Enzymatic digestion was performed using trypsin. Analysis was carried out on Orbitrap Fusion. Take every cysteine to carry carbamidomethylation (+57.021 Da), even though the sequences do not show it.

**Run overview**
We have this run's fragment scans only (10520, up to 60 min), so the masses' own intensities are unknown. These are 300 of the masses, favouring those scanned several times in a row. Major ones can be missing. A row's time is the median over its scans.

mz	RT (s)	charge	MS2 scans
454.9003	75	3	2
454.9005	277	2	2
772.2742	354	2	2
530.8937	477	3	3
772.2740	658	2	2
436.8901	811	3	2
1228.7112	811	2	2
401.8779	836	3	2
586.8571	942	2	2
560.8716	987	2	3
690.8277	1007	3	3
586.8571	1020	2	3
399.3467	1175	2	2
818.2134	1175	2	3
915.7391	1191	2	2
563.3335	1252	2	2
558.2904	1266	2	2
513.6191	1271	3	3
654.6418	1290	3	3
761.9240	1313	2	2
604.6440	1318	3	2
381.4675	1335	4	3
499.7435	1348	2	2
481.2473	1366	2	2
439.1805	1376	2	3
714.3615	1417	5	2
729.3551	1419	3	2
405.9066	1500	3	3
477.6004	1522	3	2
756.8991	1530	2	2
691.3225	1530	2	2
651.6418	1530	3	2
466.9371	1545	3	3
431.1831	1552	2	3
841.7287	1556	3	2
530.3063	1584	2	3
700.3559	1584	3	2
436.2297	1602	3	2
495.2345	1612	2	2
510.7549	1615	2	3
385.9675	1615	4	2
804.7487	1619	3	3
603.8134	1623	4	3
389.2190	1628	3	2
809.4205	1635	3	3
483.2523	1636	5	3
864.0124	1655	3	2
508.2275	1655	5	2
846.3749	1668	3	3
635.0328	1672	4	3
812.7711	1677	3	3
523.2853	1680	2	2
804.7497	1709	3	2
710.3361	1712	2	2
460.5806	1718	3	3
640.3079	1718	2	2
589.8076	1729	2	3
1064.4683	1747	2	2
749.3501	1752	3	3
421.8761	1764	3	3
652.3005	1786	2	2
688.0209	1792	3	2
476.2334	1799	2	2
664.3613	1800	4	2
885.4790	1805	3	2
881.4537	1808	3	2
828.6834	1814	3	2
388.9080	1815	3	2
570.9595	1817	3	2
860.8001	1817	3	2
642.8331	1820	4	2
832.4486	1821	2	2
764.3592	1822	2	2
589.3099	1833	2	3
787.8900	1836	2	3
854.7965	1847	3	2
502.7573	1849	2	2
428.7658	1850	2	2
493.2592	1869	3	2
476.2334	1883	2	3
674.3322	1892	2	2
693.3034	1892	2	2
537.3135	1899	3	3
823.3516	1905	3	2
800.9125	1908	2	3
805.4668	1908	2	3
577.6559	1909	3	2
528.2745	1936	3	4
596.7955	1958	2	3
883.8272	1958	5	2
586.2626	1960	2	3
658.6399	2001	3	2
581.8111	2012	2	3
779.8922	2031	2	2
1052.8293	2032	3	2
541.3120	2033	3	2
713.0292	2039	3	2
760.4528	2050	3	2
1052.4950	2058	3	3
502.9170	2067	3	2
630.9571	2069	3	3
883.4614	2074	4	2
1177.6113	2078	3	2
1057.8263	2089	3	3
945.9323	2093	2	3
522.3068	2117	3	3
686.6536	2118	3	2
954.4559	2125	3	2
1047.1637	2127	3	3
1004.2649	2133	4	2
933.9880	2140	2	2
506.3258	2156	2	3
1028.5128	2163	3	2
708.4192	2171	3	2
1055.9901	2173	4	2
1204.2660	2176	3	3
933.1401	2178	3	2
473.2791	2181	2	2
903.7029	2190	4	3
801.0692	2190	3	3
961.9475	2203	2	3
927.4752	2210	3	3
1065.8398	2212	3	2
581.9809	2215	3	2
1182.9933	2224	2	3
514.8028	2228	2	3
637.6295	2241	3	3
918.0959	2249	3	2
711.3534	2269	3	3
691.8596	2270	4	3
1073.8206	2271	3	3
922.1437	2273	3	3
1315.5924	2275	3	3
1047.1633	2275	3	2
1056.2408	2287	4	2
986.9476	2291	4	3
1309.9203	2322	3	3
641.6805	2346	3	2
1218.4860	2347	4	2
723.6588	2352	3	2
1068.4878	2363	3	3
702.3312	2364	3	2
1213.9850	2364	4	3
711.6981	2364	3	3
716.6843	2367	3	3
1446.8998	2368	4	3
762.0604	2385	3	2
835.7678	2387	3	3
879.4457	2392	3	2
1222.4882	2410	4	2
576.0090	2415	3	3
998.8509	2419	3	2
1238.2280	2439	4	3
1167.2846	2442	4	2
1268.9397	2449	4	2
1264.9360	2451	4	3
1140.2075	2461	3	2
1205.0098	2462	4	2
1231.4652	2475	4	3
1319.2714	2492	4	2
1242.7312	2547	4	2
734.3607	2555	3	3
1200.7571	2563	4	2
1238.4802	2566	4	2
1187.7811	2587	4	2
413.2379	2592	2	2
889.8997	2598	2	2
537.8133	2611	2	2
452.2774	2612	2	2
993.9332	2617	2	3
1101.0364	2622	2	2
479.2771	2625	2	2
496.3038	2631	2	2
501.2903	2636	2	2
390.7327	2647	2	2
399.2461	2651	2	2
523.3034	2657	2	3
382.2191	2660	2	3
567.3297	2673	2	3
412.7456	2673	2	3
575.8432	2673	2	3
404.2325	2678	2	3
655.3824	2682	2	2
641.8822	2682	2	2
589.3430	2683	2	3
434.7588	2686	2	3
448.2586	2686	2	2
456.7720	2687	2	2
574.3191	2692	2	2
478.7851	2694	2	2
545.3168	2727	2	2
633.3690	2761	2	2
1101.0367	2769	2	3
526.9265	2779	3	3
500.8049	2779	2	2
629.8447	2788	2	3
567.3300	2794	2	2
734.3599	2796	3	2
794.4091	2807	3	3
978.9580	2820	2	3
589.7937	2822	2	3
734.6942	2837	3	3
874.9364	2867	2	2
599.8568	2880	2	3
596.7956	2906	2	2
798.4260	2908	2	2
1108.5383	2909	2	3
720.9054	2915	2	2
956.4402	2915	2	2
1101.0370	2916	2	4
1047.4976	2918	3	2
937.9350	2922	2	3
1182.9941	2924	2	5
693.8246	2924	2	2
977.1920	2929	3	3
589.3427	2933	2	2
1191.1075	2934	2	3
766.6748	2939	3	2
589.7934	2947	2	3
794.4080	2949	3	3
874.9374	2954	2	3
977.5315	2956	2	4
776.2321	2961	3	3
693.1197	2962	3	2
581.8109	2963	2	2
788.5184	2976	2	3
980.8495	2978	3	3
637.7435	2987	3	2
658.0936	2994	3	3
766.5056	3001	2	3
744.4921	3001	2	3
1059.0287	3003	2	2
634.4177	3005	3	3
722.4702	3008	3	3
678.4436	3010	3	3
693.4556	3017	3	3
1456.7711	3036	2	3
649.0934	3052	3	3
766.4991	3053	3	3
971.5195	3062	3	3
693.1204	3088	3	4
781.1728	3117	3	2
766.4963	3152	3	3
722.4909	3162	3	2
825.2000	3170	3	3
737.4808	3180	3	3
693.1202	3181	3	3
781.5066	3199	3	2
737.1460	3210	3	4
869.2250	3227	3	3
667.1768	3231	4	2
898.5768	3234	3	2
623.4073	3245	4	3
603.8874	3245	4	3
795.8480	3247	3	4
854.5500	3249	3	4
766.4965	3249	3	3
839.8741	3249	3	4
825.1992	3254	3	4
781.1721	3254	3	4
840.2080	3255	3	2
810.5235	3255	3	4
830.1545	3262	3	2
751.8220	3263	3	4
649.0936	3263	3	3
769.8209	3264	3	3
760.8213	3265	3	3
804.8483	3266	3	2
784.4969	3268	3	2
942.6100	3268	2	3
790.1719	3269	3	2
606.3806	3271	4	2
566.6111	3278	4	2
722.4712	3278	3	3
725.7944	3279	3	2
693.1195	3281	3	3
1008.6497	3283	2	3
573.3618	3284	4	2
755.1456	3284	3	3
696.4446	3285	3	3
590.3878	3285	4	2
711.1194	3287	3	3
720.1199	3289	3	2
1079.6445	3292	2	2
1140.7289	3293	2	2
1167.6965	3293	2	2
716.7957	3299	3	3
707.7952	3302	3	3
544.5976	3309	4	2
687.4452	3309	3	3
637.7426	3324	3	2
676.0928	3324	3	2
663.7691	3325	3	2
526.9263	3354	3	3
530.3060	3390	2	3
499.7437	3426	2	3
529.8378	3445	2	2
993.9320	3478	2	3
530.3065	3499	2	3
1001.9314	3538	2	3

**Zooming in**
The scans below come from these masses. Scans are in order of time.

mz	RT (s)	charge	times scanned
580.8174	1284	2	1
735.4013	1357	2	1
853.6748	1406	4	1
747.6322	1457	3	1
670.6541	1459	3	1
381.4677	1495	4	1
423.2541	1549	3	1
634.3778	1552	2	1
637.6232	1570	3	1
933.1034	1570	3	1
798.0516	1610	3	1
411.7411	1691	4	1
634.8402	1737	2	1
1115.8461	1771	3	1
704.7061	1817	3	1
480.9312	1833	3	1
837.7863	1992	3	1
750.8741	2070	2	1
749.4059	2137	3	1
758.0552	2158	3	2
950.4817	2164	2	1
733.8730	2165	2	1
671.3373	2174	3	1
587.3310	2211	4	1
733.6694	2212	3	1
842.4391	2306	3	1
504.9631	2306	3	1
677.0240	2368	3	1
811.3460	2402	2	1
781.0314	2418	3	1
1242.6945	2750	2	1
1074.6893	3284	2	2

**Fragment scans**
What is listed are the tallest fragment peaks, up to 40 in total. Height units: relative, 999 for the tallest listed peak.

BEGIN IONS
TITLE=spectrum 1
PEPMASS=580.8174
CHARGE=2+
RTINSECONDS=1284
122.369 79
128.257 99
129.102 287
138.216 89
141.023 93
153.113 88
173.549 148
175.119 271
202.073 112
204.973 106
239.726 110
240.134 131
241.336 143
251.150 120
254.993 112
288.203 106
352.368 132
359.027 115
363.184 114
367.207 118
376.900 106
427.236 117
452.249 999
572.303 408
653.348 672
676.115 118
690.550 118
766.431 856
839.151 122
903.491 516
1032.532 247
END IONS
Interpretation: KEHLNNHIR, 0.99
Annotation:
  175.119 y1
  240.134 b2-H2O
  251.150 int. HL
  288.203 y2
  367.207 a3
  452.249 y7(2+)
  572.303 parent-NH3(2+)
  653.348 y5
  766.431 y6
  903.491 y7
  1032.532 y8

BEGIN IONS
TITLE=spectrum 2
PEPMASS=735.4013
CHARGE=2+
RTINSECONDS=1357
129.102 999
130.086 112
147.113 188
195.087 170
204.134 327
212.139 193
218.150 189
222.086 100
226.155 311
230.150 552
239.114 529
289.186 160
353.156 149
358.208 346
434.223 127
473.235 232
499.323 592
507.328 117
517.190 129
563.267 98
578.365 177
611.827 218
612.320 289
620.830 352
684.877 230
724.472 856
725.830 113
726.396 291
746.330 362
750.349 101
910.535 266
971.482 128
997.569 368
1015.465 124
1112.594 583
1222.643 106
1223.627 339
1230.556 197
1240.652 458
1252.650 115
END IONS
Interpretation: TKQDSGEPKPLAAK, 0.99
Annotation:
  129.102 y1-H2O
  130.086 y1-NH3
  147.113 y1
  212.139 b2-H2O
  218.150 y2
  226.155 int. PK
  230.150 b2
  289.186 y3
  358.208 b3
  473.235 b4
  499.323 y5
  507.328 int. PKPLA
  578.365 int. PKPLAA
  611.827 y12-H2O(2+)
  612.320 y12-NH3(2+)
  620.830 y12(2+)
  684.877 y13(2+)
  724.472 y7
  726.396 parent-H2O(2+)
  746.330 b7
  910.535 y9
  971.482 b9
  997.569 y10
  1112.594 y11
  1222.643 y12-H2O
  1223.627 y12-NH3
  1240.652 y12
  1252.650 b12

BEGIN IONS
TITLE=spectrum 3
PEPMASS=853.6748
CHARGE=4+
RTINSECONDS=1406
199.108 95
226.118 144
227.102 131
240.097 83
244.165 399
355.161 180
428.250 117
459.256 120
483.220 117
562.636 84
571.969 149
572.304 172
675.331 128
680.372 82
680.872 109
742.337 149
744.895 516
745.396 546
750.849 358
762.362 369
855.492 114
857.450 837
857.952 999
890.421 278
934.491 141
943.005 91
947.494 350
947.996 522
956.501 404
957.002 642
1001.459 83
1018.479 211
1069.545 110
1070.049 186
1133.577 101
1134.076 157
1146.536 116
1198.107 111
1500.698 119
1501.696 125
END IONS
Interpretation: APPRPHKAPAQHAEPQPTPEQQQQSSESQPK, 0.90
Annotation:
  199.108 int. PT
  226.118 int. PQ
  227.102 int. EP
  244.165 y2
  355.161 int. EPQ
  428.250 b8(2+)
  459.256 y4
  483.220 int. PEQQ
  571.969 b16(3+)
  572.304 b16(3+) 13C
  675.331 y6
  680.372 b13(2+)
  680.872 b13(2+) 13C
  742.337 y13-NH3(2+)
  744.895 b14(2+)
  745.396 b14(2+) 13C
  750.849 y13(2+)
  762.362 y7
  855.492 b8
  857.450 b16(2+)
  857.952 b16(2+) 13C
  890.421 y8
  947.494 b18-H2O(2+)
  947.996 b18-H2O(2+) 13C
  956.501 b18(2+)
  957.002 b18(2+) 13C
  1001.459 y9-NH3
  1018.479 y9
  1069.545 b20(2+)
  1070.049 b20(2+) 13C
  1133.577 b21(2+)
  1134.076 b21(2+) 13C
  1146.536 y10
  1500.698 y13
  1501.696 y13 13C

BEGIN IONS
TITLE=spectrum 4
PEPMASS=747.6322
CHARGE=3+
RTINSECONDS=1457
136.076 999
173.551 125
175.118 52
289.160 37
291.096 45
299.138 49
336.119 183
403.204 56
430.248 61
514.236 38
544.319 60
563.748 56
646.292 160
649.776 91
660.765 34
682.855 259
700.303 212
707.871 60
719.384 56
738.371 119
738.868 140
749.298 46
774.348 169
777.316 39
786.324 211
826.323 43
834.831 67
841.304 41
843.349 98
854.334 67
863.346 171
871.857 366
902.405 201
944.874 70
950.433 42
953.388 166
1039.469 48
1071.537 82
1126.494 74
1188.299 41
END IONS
Interpretation: DGYYGNGDTGDSHQQNENGGR, 0.99
Annotation:
  136.076 imm. Y
  175.118 y1
  289.160 y3
  336.119 b3
  403.204 y4
  514.236 y5-H2O
  563.748 y10(2+)
  646.292 y6
  649.776 y12(2+)
  700.303 y13(2+)
  749.298 y14-NH3(2+)
  774.348 y7
  777.316 y15-H2O(2+)
  786.324 y15(2+)
  834.831 y16-NH3(2+)
  843.349 y16(2+)
  863.346 y17-NH3(2+)
  871.857 y17(2+)
  902.405 y8
  944.874 y18-NH3(2+)
  953.388 y18(2+)
  1039.469 y9
  1126.494 y10

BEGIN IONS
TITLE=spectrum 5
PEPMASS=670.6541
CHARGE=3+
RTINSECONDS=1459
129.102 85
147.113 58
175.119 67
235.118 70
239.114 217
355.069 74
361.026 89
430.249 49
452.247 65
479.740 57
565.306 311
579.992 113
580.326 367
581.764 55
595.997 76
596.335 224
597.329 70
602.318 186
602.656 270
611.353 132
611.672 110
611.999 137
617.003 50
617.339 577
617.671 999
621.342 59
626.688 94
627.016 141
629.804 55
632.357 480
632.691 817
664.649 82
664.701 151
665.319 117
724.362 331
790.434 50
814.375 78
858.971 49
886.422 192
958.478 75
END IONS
Interpretation: HTPHAYHAHPHPPPEER, 0.90
Annotation:
  175.119 y1
  239.114 b2
  479.740 y8(2+)
  664.649 parent-H2O(3+)
  724.362 y6
  886.422 y15(2+)
  958.478 y8

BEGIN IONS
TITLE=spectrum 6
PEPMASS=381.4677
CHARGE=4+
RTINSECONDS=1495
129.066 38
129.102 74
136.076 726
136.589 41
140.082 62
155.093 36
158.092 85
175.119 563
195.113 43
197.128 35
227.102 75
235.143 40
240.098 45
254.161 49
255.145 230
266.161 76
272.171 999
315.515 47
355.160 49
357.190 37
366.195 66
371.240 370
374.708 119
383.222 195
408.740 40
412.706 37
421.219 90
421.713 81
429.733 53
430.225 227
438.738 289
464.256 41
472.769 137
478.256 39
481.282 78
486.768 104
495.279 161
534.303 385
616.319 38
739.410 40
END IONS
Interpretation: HKKPEQQLYVPR, 0.99
Annotation:
  136.076 imm. Y
  136.589 y2(2+)
  158.092 y1-NH3
  175.119 y1
  197.128 int. VP
  227.102 int. PE
  254.161 y2-H2O
  255.145 y2-NH3
  266.161 b2
  272.171 y2
  355.160 int. PEQ
  366.195 b6-NH3(2+)
  371.240 y3
  374.708 b6(2+)
  429.733 b7-H2O(2+)
  430.225 b7-NH3(2+)
  438.738 b7(2+)
  486.768 b8-NH3(2+)
  495.279 b8(2+)
  534.303 y4

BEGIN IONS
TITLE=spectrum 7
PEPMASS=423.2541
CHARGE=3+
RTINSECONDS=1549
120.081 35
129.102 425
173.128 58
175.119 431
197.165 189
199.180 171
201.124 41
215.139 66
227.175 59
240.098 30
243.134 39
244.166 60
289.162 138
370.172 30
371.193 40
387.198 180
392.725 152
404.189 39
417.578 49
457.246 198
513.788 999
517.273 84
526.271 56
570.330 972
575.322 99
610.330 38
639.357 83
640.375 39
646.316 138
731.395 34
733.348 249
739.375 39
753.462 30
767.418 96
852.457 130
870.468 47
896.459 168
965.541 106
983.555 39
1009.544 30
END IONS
Interpretation: KIIEQIRPDR, 0.99
Annotation:
  175.119 y1
  199.180 int. II-CO
  215.139 int. IE-CO
  227.175 int. II
  243.134 int. IE
  370.172 y3-NH3
  371.193 int. IEQ
  387.198 y3
  392.725 y6(2+)
  417.578 parent-NH3(3+)
  457.246 y7(2+)
  513.788 y8(2+)
  526.271 y4-NH3
  570.330 y9(2+)
  639.357 y5-NH3
  767.418 y6-NH3
  896.459 y7-NH3
  1009.544 y8-NH3

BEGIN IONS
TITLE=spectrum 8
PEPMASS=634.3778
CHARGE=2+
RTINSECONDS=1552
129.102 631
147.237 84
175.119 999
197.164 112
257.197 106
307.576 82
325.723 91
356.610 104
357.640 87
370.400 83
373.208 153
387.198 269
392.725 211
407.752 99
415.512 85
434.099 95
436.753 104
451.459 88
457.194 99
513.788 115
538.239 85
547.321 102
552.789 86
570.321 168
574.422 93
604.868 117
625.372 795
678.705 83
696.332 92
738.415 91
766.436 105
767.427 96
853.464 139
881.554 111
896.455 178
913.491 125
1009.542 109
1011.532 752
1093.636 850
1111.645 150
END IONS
The same neutral mass as scan 7, in a different charge state and at about the same time. Recurring here: scan 7's y1, y3, y6(2+) and y8(2+).
Interpretation: KIIEQIRPDR, 0.99
Annotation:
  175.119 y1
  387.198 y3
  392.725 y6(2+)
  513.788 y8(2+)
  547.321 b9(2+)
  625.372 parent-H2O(2+)
  766.436 y6-H2O
  881.554 b7
  896.455 y7-NH3
  913.491 y7
  1009.542 y8-NH3
  1093.636 b9

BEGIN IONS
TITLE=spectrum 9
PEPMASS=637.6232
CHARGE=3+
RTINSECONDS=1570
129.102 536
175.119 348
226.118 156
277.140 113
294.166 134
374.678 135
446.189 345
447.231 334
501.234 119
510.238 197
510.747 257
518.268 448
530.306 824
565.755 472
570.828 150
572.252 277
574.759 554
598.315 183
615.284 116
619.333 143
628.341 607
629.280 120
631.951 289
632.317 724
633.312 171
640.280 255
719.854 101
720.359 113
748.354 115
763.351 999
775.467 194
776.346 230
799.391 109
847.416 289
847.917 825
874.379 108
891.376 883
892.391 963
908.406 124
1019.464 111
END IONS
Interpretation: HRYDGFDKEMNANASR, 0.99
Annotation:
  175.119 y1
  277.140 b2-NH3
  294.166 b2
  446.189 b7(2+)
  447.231 y4
  510.238 b8(2+)
  510.747 y9(2+)
  518.268 y5
  565.755 b9-H2O(2+)
  572.252 b4
  574.759 b9(2+)
  615.284 y6-NH3
  629.280 b5
  631.951 parent-NH3(3+)
  632.317 y6
  640.280 b10(2+)
  748.354 a6
  763.351 y7
  776.346 b6
  874.379 y8-H2O
  891.376 b7
  892.391 y8
  1019.464 b8

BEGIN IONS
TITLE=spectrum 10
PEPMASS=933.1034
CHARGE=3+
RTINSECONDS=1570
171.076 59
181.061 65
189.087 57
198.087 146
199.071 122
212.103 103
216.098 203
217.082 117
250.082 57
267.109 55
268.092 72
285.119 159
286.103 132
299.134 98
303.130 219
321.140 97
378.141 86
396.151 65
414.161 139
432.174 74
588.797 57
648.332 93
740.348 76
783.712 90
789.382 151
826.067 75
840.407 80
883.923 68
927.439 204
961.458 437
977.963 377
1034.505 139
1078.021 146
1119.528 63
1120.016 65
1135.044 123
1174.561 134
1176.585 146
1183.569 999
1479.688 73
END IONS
Interpretation: ESSQPNSLTSSSISTDSKPSESREEK, 0.99
Annotation:
  189.087 a2
  198.087 int. SQ-H2O
  199.071 b2-H2O
  212.103 int. PN
  216.098 int. SQ
  217.082 b2
  285.119 int. SSQ-H2O
  286.103 b3-H2O
  299.134 int. PNS
  303.130 int. SSQ
  414.161 b4-H2O
  432.174 b4
  588.797 y10(2+)
  648.332 y5
  740.348 y13(2+)
  840.407 y15(2+)
  883.923 y16(2+)
  927.439 y17(2+)
  961.458 y8
  977.963 y18(2+)
  1034.505 y19(2+)
  1078.021 y20(2+)
  1135.044 y21(2+)
  1174.561 y22-H2O(2+)
  1176.585 y10
  1183.569 y22(2+)
  1479.688 y13

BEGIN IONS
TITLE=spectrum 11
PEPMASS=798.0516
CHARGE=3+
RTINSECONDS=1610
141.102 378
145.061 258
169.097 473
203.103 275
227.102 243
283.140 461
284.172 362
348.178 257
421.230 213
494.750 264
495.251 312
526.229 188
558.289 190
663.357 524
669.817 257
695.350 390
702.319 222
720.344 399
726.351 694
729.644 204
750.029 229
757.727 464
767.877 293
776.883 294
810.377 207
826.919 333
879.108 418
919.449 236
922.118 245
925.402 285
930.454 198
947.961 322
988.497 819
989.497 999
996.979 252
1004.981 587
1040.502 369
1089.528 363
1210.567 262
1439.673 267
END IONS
Interpretation: unassigned

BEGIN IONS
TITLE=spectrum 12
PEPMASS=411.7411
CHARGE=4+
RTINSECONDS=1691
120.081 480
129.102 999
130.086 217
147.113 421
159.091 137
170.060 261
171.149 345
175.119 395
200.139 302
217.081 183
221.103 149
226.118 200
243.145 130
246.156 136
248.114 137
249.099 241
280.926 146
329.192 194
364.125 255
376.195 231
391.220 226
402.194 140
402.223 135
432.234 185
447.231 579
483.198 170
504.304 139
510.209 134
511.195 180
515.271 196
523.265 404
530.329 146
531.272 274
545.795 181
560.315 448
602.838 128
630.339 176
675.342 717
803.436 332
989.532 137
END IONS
Interpretation: VVNKLTSVKDIANSR, 0.99
Annotation:
  171.149 a2
  175.119 y1
  376.195 y3
  402.223 y7(2+)
  447.231 y4
  545.795 y10(2+)
  560.315 y5
  675.342 y6
  803.436 y7
  989.532 y9

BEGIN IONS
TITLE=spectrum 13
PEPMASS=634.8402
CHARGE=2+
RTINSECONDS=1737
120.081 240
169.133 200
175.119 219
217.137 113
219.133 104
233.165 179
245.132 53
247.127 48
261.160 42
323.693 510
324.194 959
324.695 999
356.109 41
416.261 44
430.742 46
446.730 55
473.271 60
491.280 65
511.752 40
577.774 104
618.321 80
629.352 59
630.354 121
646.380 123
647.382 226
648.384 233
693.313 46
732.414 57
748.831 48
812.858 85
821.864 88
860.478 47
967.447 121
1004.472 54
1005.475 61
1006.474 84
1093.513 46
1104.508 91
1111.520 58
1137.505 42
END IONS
Interpretation: HRPDLIQFDK, 0.60
Annotation:
  120.081 imm. F
  430.742 b7(2+)
  732.414 b6
  860.478 b7

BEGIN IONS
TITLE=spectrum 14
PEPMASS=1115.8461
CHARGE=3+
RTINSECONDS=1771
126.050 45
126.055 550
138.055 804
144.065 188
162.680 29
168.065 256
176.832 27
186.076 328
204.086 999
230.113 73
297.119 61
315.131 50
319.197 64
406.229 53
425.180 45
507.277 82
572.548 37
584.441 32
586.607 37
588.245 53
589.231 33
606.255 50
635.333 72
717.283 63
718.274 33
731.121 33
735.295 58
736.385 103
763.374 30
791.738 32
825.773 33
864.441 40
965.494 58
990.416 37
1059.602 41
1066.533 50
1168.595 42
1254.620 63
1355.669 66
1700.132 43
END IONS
Interpretation: unidentified

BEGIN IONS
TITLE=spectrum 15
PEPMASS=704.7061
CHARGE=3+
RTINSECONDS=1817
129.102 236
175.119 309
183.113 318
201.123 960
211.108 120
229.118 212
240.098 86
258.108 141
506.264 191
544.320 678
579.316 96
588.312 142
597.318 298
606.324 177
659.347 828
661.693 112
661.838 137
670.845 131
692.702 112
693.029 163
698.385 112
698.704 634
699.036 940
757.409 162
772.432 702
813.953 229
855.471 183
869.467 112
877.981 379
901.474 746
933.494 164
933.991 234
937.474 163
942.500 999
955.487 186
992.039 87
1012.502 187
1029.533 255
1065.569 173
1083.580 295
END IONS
Interpretation: EVEQLRAEKQEIDQQLR, 0.99
Annotation:
  175.119 y1
  201.123 a2
  211.108 b2-H2O
  229.118 b2
  240.098 int. EQ-H2O
  258.108 int. EQ
  506.264 y8-H2O(2+)
  544.320 y4
  579.316 y9(2+)
  597.318 b10-H2O(2+)
  606.324 b10(2+)
  659.347 y5
  661.693 y16(3+)
  661.838 b11-H2O(2+)
  670.845 b11(2+)
  698.704 parent-H2O(3+)
  699.036 parent-NH3(3+)
  757.409 y12(2+)
  772.432 y6
  813.953 y13(2+)
  869.467 y14-NH3(2+)
  877.981 y14(2+)
  901.474 y7
  933.494 y15-H2O(2+)
  933.991 y15-NH3(2+)
  937.474 b8-H2O
  942.500 y15(2+)
  955.487 b8
  992.039 y16(2+)
  1012.502 y8-NH3
  1029.533 y8
  1065.569 b9-H2O
  1083.580 b9

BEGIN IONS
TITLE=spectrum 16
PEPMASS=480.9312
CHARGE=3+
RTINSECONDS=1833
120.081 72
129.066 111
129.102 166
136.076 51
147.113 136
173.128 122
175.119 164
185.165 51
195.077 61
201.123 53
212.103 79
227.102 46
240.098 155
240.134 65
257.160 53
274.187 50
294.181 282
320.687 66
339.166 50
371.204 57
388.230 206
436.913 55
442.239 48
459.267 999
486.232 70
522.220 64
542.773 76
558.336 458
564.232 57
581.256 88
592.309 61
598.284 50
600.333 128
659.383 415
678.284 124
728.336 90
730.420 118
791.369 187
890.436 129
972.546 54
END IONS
Interpretation: NPEKELATVANVR, 0.99
Annotation:
  173.128 int. TV-CO
  175.119 y1
  195.077 b2-NH3
  201.123 int. TV
  212.103 b2
  227.102 int. PE
  257.160 y2-NH3
  274.187 y2
  371.204 y3-NH3
  388.230 y3
  442.239 y4-NH3
  459.267 y4
  558.336 y5
  581.256 b5-NH3
  598.284 b5
  659.383 y6
  730.420 y7
  972.546 y9

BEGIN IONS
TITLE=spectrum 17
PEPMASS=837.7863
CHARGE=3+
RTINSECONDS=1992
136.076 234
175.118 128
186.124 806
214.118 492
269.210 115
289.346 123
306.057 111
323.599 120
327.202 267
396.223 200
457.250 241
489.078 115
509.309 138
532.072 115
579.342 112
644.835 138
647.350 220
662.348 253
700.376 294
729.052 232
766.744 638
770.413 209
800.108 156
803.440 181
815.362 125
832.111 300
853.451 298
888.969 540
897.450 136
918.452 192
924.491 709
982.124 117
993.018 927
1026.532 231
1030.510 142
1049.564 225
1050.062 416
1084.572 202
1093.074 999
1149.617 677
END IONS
Interpretation: NVLSLHAAPRPTLDELHNASLSR, 0.90
Annotation:
  175.118 y1
  186.124 a2
  214.118 b2
  327.202 b3
  396.223 b4-H2O
  509.309 b5-H2O
  647.350 y6
  729.052 y20(3+)
  766.744 y21(3+)
  832.111 parent-NH3(3+)
  853.451 y15(2+)
  888.969 y16(2+)
  924.491 y17(2+)
  993.018 y18(2+)
  1026.532 y9
  1049.564 y19(2+)
  1050.062 y19(2+) 13C
  1084.572 y20-NH3(2+)
  1093.074 y20(2+)
  1149.617 y21(2+)

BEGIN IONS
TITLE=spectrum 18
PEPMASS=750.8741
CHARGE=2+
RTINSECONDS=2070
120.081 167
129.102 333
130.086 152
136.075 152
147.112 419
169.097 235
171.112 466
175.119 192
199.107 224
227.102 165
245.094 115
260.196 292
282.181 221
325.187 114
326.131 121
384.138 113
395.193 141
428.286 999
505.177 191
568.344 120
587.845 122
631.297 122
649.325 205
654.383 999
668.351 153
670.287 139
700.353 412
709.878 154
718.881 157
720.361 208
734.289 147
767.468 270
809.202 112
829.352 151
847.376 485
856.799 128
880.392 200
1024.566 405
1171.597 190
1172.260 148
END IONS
Interpretation: TPMM(+15.99)EQLPEPAIK, 0.98
Annotation:
  129.102 y1-H2O
  130.086 y1-NH3
  147.112 y1
  169.097 int. PA
  171.112 a2
  199.107 b2
  227.102 int. PE
  260.196 y2
  282.181 int. PAI
  395.193 int. PEPA
  428.286 y4
  505.177 int. PMM(+15.99)E
  654.383 y6
  668.351 y12-CH4SO(2+)
  670.287 b6-CH4SO
  700.353 y12(2+)
  718.881 parent-CH4SO(2+)
  734.289 b6
  767.468 y7
  829.352 b7-H2O
  847.376 b7
  1024.566 y9
  1171.597 y10

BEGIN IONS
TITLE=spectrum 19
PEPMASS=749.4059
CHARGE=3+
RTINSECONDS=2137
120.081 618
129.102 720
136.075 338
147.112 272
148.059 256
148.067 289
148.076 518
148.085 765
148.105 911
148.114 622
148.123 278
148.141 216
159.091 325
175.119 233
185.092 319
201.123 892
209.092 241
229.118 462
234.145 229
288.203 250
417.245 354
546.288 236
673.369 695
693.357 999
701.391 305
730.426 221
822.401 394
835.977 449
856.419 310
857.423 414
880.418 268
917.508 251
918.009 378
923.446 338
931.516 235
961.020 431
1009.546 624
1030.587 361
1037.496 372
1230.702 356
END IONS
Interpretation: VEPSYAQQLSIVDKQNVLSK, 0.90
Annotation:
  129.102 y1-H2O
  136.075 imm. Y
  147.112 y1
  201.123 a2
  229.118 b2
  234.145 y2
  673.369 y18(3+)
  835.977 y15(2+)
  917.508 y16(2+)
  918.009 y16(2+) 13C
  931.516 y8
  961.020 y17(2+)
  1009.546 y18(2+)
  1030.587 y9
  1230.702 y11

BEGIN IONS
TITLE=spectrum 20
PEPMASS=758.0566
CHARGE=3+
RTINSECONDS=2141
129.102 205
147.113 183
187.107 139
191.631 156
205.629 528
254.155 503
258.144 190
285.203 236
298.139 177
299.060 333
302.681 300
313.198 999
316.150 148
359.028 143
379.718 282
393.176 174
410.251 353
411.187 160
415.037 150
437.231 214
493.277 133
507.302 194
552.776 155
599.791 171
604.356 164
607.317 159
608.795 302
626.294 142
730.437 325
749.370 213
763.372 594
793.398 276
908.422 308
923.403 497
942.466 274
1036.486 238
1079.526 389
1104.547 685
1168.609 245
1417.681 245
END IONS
Interpretation: RGVPPPPGPPSEPVDWNFAQK, 0.99
Annotation:
  129.102 y1-H2O
  147.113 y1
  205.629 b4(2+)
  254.155 b5(2+)
  258.144 y2-NH3
  285.203 a3
  302.681 b6(2+)
  313.198 b3
  379.718 b8(2+)
  410.251 b4
  411.187 int. PPSE
  493.277 y4
  507.302 b5
  552.776 y9(2+)
  604.356 b6
  607.317 y5
  793.398 y6
  908.422 y7
  1104.547 y9
  1168.609 b12
  1417.681 y12

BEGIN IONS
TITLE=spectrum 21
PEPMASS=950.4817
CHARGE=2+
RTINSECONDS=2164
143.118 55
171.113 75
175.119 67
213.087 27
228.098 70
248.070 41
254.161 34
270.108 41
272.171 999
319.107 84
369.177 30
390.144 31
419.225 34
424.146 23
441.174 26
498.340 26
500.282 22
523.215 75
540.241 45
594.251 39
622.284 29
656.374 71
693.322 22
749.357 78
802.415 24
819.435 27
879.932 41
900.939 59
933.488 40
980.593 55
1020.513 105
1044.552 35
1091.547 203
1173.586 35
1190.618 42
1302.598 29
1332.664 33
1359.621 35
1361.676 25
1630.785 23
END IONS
Interpretation: AVVGPDGNVASNYGVIDPR, 0.99
Annotation:
  143.118 a2
  171.113 b2
  175.119 y1
  213.087 int. PD
  254.161 y2-H2O
  270.108 int. GPD
  272.171 y2
  369.177 int. VGPD
  500.282 y4
  656.374 y6
  693.322 b8-NH3
  802.415 y7-NH3
  819.435 y7
  1020.513 y9
  1091.547 y10
  1173.586 y11-NH3
  1190.618 y11
  1361.676 y13
  1630.785 y16

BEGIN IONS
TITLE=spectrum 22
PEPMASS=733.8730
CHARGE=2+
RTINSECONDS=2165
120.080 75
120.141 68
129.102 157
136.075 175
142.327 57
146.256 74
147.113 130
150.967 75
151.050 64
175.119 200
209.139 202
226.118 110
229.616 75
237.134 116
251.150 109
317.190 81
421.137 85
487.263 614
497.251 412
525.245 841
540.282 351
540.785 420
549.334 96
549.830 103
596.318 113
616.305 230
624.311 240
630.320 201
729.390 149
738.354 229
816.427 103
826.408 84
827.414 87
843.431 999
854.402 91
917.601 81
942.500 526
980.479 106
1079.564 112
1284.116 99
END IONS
Interpretation: (-17.03)-QYIHVNIEPTNR, 0.99
Annotation:
  136.075 imm. Y
  175.119 y1
  209.139 int. HV-CO
  237.134 int. HV
  251.150 int. IH
  487.263 y4
  497.251 a4
  525.245 b4
  540.282 y9(2+)
  540.785 y9(2+) 13C
  596.318 a5
  616.305 y5
  624.311 b5
  729.390 y6
  738.354 b6
  826.408 y7-NH3
  827.414 y7-NH3 13C
  843.431 y7
  942.500 y8
  980.479 b8
  1079.564 y9

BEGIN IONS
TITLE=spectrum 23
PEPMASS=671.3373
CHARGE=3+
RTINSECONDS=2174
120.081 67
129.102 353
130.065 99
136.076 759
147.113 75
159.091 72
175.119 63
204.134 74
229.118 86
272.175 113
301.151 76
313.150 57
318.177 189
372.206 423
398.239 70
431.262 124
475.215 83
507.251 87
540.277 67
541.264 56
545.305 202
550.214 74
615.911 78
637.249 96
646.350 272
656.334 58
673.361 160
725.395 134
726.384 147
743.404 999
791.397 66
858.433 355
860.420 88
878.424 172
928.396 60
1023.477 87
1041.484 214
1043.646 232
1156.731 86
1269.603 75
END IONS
Interpretation: LKFATDDSYLDPTNLNGK, 0.99
Annotation:
  120.081 imm. F
  129.102 y1-H2O
  136.076 imm. Y
  147.113 y1
  204.134 y2
  229.118 int. LD
  301.151 y3-NH3
  313.150 int. PTN
  318.177 y3
  372.206 y7(2+)
  431.262 y4
  540.277 int. PTNLN
  545.305 y5
  646.350 y6
  725.395 y7-H2O
  726.384 y7-NH3
  743.404 y7
  791.397 b7
  858.433 y8
  860.420 b8-H2O
  878.424 b8
  1023.477 b9-H2O
  1041.484 b9
  1269.603 b11

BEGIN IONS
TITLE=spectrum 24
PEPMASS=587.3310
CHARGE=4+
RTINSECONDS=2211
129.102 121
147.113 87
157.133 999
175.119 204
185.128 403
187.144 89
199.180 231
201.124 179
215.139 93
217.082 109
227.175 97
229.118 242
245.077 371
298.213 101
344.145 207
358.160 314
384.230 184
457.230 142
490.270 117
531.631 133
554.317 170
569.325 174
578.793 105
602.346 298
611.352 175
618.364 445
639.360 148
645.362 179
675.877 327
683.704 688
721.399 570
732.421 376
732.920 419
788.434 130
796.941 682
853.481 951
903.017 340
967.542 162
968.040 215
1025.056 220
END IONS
Interpretation: ALIDEVLELDKKPDRPPIER, 0.99
Annotation:
  157.133 a2
  175.119 y1
  185.128 b2
  199.180 int. LI-CO
  201.124 int. ID-CO
  217.082 int. DE-CO
  227.175 int. LI
  229.118 int. ID
  245.077 int. DE
  298.213 b3
  344.145 int. DEV
  358.160 int. IDE
  384.230 y6(2+)
  457.230 int. IDEV
  490.270 y8(2+)
  531.631 y13(3+)
  554.317 y9(2+)
  569.325 y14(3+)
  602.346 y15(3+)
  611.352 y5
  618.364 y10(2+)
  645.362 y16(3+)
  675.877 y11(2+)
  683.704 y17(3+)
  721.399 y18(3+)
  732.421 y12(2+)
  732.920 b13(2+)
  788.434 y13-NH3(2+)
  796.941 y13(2+)
  853.481 y14(2+)
  903.017 y15(2+)
  967.542 y16(2+)
  968.040 y16(2+) 13C
  1025.056 y17(2+)

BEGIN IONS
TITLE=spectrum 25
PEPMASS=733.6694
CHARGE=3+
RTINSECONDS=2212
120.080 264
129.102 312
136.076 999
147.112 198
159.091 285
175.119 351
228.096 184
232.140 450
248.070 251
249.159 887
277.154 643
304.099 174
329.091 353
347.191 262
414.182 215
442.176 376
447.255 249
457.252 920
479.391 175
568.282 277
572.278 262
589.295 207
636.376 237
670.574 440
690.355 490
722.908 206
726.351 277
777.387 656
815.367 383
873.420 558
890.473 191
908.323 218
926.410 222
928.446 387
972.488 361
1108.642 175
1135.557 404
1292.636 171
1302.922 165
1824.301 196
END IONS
Interpretation: LYAGCGDNNVYVFHLEDGR, 0.99
Annotation:
  120.080 imm. F
  136.076 imm. Y
  175.119 y1
  232.140 y2
  249.159 a2
  277.154 b2
  568.282 y9(2+)
  589.295 y5
  726.351 y6
  873.420 y7
  926.410 y16(2+)
  972.488 y8
  1135.557 y9

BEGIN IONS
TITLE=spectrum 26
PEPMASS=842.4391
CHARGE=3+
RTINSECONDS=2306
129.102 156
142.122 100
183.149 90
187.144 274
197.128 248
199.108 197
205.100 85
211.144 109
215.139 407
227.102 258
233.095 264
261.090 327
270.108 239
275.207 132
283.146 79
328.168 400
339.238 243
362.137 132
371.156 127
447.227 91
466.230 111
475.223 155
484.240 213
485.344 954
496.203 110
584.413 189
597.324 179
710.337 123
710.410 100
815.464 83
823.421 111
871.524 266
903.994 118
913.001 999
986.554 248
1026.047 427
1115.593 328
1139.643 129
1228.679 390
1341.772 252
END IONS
Interpretation: LTMEPEPGDTIILEDGTEVPLKK, 0.99
Annotation:
  129.102 y1-H2O
  183.149 int. PL-CO
  187.144 a2
  197.128 b2-H2O
  199.108 int. EP-CO
  205.100 int. TM-CO
  211.144 int. PL
  215.139 b2
  227.102 int. EP
  233.095 int. TM
  261.090 int. ME
  270.108 int. PGD
  275.207 y2
  328.168 b3-H2O
  339.238 int. PLK
  362.137 int. TME
  371.156 int. PGDT
  447.227 a4
  475.223 b4
  484.240 int. PGDTI
  485.344 y4
  496.203 int. PEPGD
  584.413 y5
  597.324 int. PGDTII
  871.524 y8
  903.994 y17-H2O(2+)
  913.001 y17(2+)
  986.554 y9
  1026.047 y19(2+)
  1115.593 y10
  1228.679 y11
  1341.772 y12

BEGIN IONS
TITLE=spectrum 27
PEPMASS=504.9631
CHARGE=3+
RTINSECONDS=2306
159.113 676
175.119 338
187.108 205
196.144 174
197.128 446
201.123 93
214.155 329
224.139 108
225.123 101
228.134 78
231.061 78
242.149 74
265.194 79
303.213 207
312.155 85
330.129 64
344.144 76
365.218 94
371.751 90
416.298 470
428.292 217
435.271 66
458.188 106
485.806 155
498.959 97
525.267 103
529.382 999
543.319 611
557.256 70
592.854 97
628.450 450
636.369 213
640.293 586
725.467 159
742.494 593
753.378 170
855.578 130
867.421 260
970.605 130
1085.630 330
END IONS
Interpretation: QLSVDDLNVLIKR, 0.99
Annotation:
  159.113 int. SV-CO
  175.119 y1
  187.108 int. SV
  201.123 int. LS
  214.155 a2
  224.139 b2-H2O
  225.123 b2-NH3
  228.134 int. LN
  231.061 int. DD
  242.149 b2
  265.194 y4(2+)
  303.213 y2
  312.155 b3-NH3
  330.129 int. VDD
  344.144 int. DDL
  371.751 y6(2+)
  416.298 y3
  428.292 y7(2+)
  458.188 int. DDLN
  485.806 y8(2+)
  498.959 parent-H2O(3+)
  525.267 b5-H2O
  529.382 y4
  543.319 y9(2+)
  592.854 y10(2+)
  628.450 y5
  636.369 y11(2+)
  640.293 b6-H2O
  725.467 y6-NH3
  742.494 y6
  753.378 b7-H2O
  855.578 y7
  867.421 b8-H2O
  970.605 y8
  1085.630 y9

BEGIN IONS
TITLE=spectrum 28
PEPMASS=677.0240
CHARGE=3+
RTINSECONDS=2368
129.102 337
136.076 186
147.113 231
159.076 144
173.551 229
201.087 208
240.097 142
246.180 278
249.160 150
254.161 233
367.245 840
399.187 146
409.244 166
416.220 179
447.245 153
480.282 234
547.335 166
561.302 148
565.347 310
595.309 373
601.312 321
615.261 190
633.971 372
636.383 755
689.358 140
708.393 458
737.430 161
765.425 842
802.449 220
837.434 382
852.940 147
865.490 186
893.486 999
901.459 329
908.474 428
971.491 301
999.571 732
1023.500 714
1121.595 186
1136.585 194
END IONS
Interpretation: R(+14.02)PVPTAEQLDAELDAYVK, 0.85
Annotation:
  129.102 y1-H2O
  136.076 imm. Y
  147.113 y1
  201.087 int. AE
  246.180 y2
  367.245 b3
  399.187 int. PTAE
  409.244 y3
  447.245 b8(2+)
  480.282 y4
  547.335 b5-H2O
  561.302 b10(2+)
  565.347 b5
  595.309 y5
  636.383 b6
  708.393 y6
  737.430 a7
  765.425 b7
  837.434 y7
  865.490 a8
  893.486 b8
  908.474 y8
  1023.500 y9
  1121.595 b10
  1136.585 y10

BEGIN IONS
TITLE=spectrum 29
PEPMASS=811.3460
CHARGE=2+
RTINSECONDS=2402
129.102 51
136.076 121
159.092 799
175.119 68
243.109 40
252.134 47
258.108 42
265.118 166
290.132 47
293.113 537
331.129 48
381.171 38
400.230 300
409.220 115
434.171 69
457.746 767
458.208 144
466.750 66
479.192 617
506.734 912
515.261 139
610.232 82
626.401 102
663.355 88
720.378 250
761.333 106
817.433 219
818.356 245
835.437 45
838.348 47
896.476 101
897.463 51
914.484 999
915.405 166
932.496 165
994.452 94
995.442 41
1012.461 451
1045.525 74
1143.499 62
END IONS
Interpretation: YEWMPPGPPS(+79.97)PQR, 0.98
Annotation:
  136.076 imm. Y
  159.092 imm. W
  175.119 y1
  252.134 int. PPG
  265.118 a2
  293.113 b2
  381.171 y6(2+)
  400.230 y3
  409.220 y8-H3PO4(2+)
  457.746 y9-H3PO4(2+)
  458.208 y8(2+)
  479.192 b3
  506.734 y9(2+)
  610.232 b4
  663.355 y6-H3PO4
  720.378 y7-H3PO4
  761.333 y6
  817.433 y8-H3PO4
  818.356 y7
  914.484 y9-H3PO4
  915.405 y8
  994.452 y9-H2O
  995.442 y9-NH3
  1012.461 y9
  1045.525 y10-H3PO4
  1143.499 y10

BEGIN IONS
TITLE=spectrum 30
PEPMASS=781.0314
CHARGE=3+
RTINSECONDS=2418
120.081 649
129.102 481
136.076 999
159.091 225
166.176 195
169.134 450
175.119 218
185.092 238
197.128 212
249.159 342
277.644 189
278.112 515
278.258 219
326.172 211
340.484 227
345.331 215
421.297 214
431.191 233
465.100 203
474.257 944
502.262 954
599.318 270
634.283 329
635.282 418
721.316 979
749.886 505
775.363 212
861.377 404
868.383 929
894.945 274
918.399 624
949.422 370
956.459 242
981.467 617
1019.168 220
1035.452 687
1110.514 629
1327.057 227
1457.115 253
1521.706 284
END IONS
Interpretation: YNNWDKVDPVELFSCPTEK, 0.90
Annotation:
  120.081 imm. F
  129.102 y1-H2O
  136.076 imm. Y
  159.091 imm. W
  169.134 int. PV-CO
  197.128 int. PV
  278.112 b2
  326.172 int. PVE
  474.257 y4
  634.283 y5
  721.316 y6
  868.383 y7
  981.467 y8
  1035.452 b8
  1110.514 y9

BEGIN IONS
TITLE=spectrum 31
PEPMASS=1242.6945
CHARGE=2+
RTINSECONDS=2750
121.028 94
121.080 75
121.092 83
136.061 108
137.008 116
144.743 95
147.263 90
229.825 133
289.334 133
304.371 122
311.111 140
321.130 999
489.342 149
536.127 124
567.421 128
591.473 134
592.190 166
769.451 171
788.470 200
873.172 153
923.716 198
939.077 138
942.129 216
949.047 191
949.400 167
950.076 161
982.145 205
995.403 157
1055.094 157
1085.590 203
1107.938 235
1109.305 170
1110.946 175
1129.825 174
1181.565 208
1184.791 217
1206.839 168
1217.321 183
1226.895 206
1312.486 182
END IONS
Interpretation: not identified

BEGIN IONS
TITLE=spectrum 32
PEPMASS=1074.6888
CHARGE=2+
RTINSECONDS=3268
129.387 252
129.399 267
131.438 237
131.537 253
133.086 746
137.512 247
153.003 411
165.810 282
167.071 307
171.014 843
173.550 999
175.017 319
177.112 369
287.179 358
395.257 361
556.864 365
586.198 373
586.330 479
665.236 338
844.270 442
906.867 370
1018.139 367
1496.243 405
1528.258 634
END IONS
Interpretation: not identified

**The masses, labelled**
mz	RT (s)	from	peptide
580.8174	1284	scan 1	KEHLNNHIR
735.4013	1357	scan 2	TKQDSGEPKPLAAK
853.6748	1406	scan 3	APPRPHKAPAQHAEPQPTPEQQQQSSESQPK
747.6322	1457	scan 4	DGYYGNGDTGDSHQQNENGGR
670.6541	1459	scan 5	HTPHAYHAHPHPPPEER
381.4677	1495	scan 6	HKKPEQQLYVPR
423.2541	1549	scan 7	KIIEQIRPDR
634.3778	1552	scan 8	KIIEQIRPDR
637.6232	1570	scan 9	HRYDGFDKEMNANASR
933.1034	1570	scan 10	ESSQPNSLTSSSISTDSKPSESREEK
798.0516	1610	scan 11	unassigned
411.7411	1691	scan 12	VVNKLTSVKDIANSR
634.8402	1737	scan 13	HRPDLIQFDK (uncertain)
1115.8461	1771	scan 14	unassigned
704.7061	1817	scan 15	EVEQLRAEKQEIDQQLR
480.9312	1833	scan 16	NPEKELATVANVR
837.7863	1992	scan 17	NVLSLHAAPRPTLDELHNASLSR
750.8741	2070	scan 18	TPMM(+15.99)EQLPEPAIK
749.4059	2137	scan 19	VEPSYAQQLSIVDKQNVLSK
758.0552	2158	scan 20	RGVPPPPGPPSEPVDWNFAQK
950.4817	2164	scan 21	AVVGPDGNVASNYGVIDPR
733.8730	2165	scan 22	(-17.03)-QYIHVNIEPTNR
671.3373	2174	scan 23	LKFATDDSYLDPTNLNGK
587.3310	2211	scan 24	ALIDEVLELDKKPDRPPIER
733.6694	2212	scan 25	LYAGCGDNNVYVFHLEDGR
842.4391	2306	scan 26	LTMEPEPGDTIILEDGTEVPLKK
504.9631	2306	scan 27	QLSVDDLNVLIKR
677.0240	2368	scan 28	R(+14.02)PVPTAEQLDAELDAYVK
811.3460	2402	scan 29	YEWMPPGPPS(+79.97)PQR
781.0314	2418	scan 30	YNNWDKVDPVELFSCPTEK
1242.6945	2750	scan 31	unassigned
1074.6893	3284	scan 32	probably a PEG-type polymer or detergent, in a series with steps of C2H4O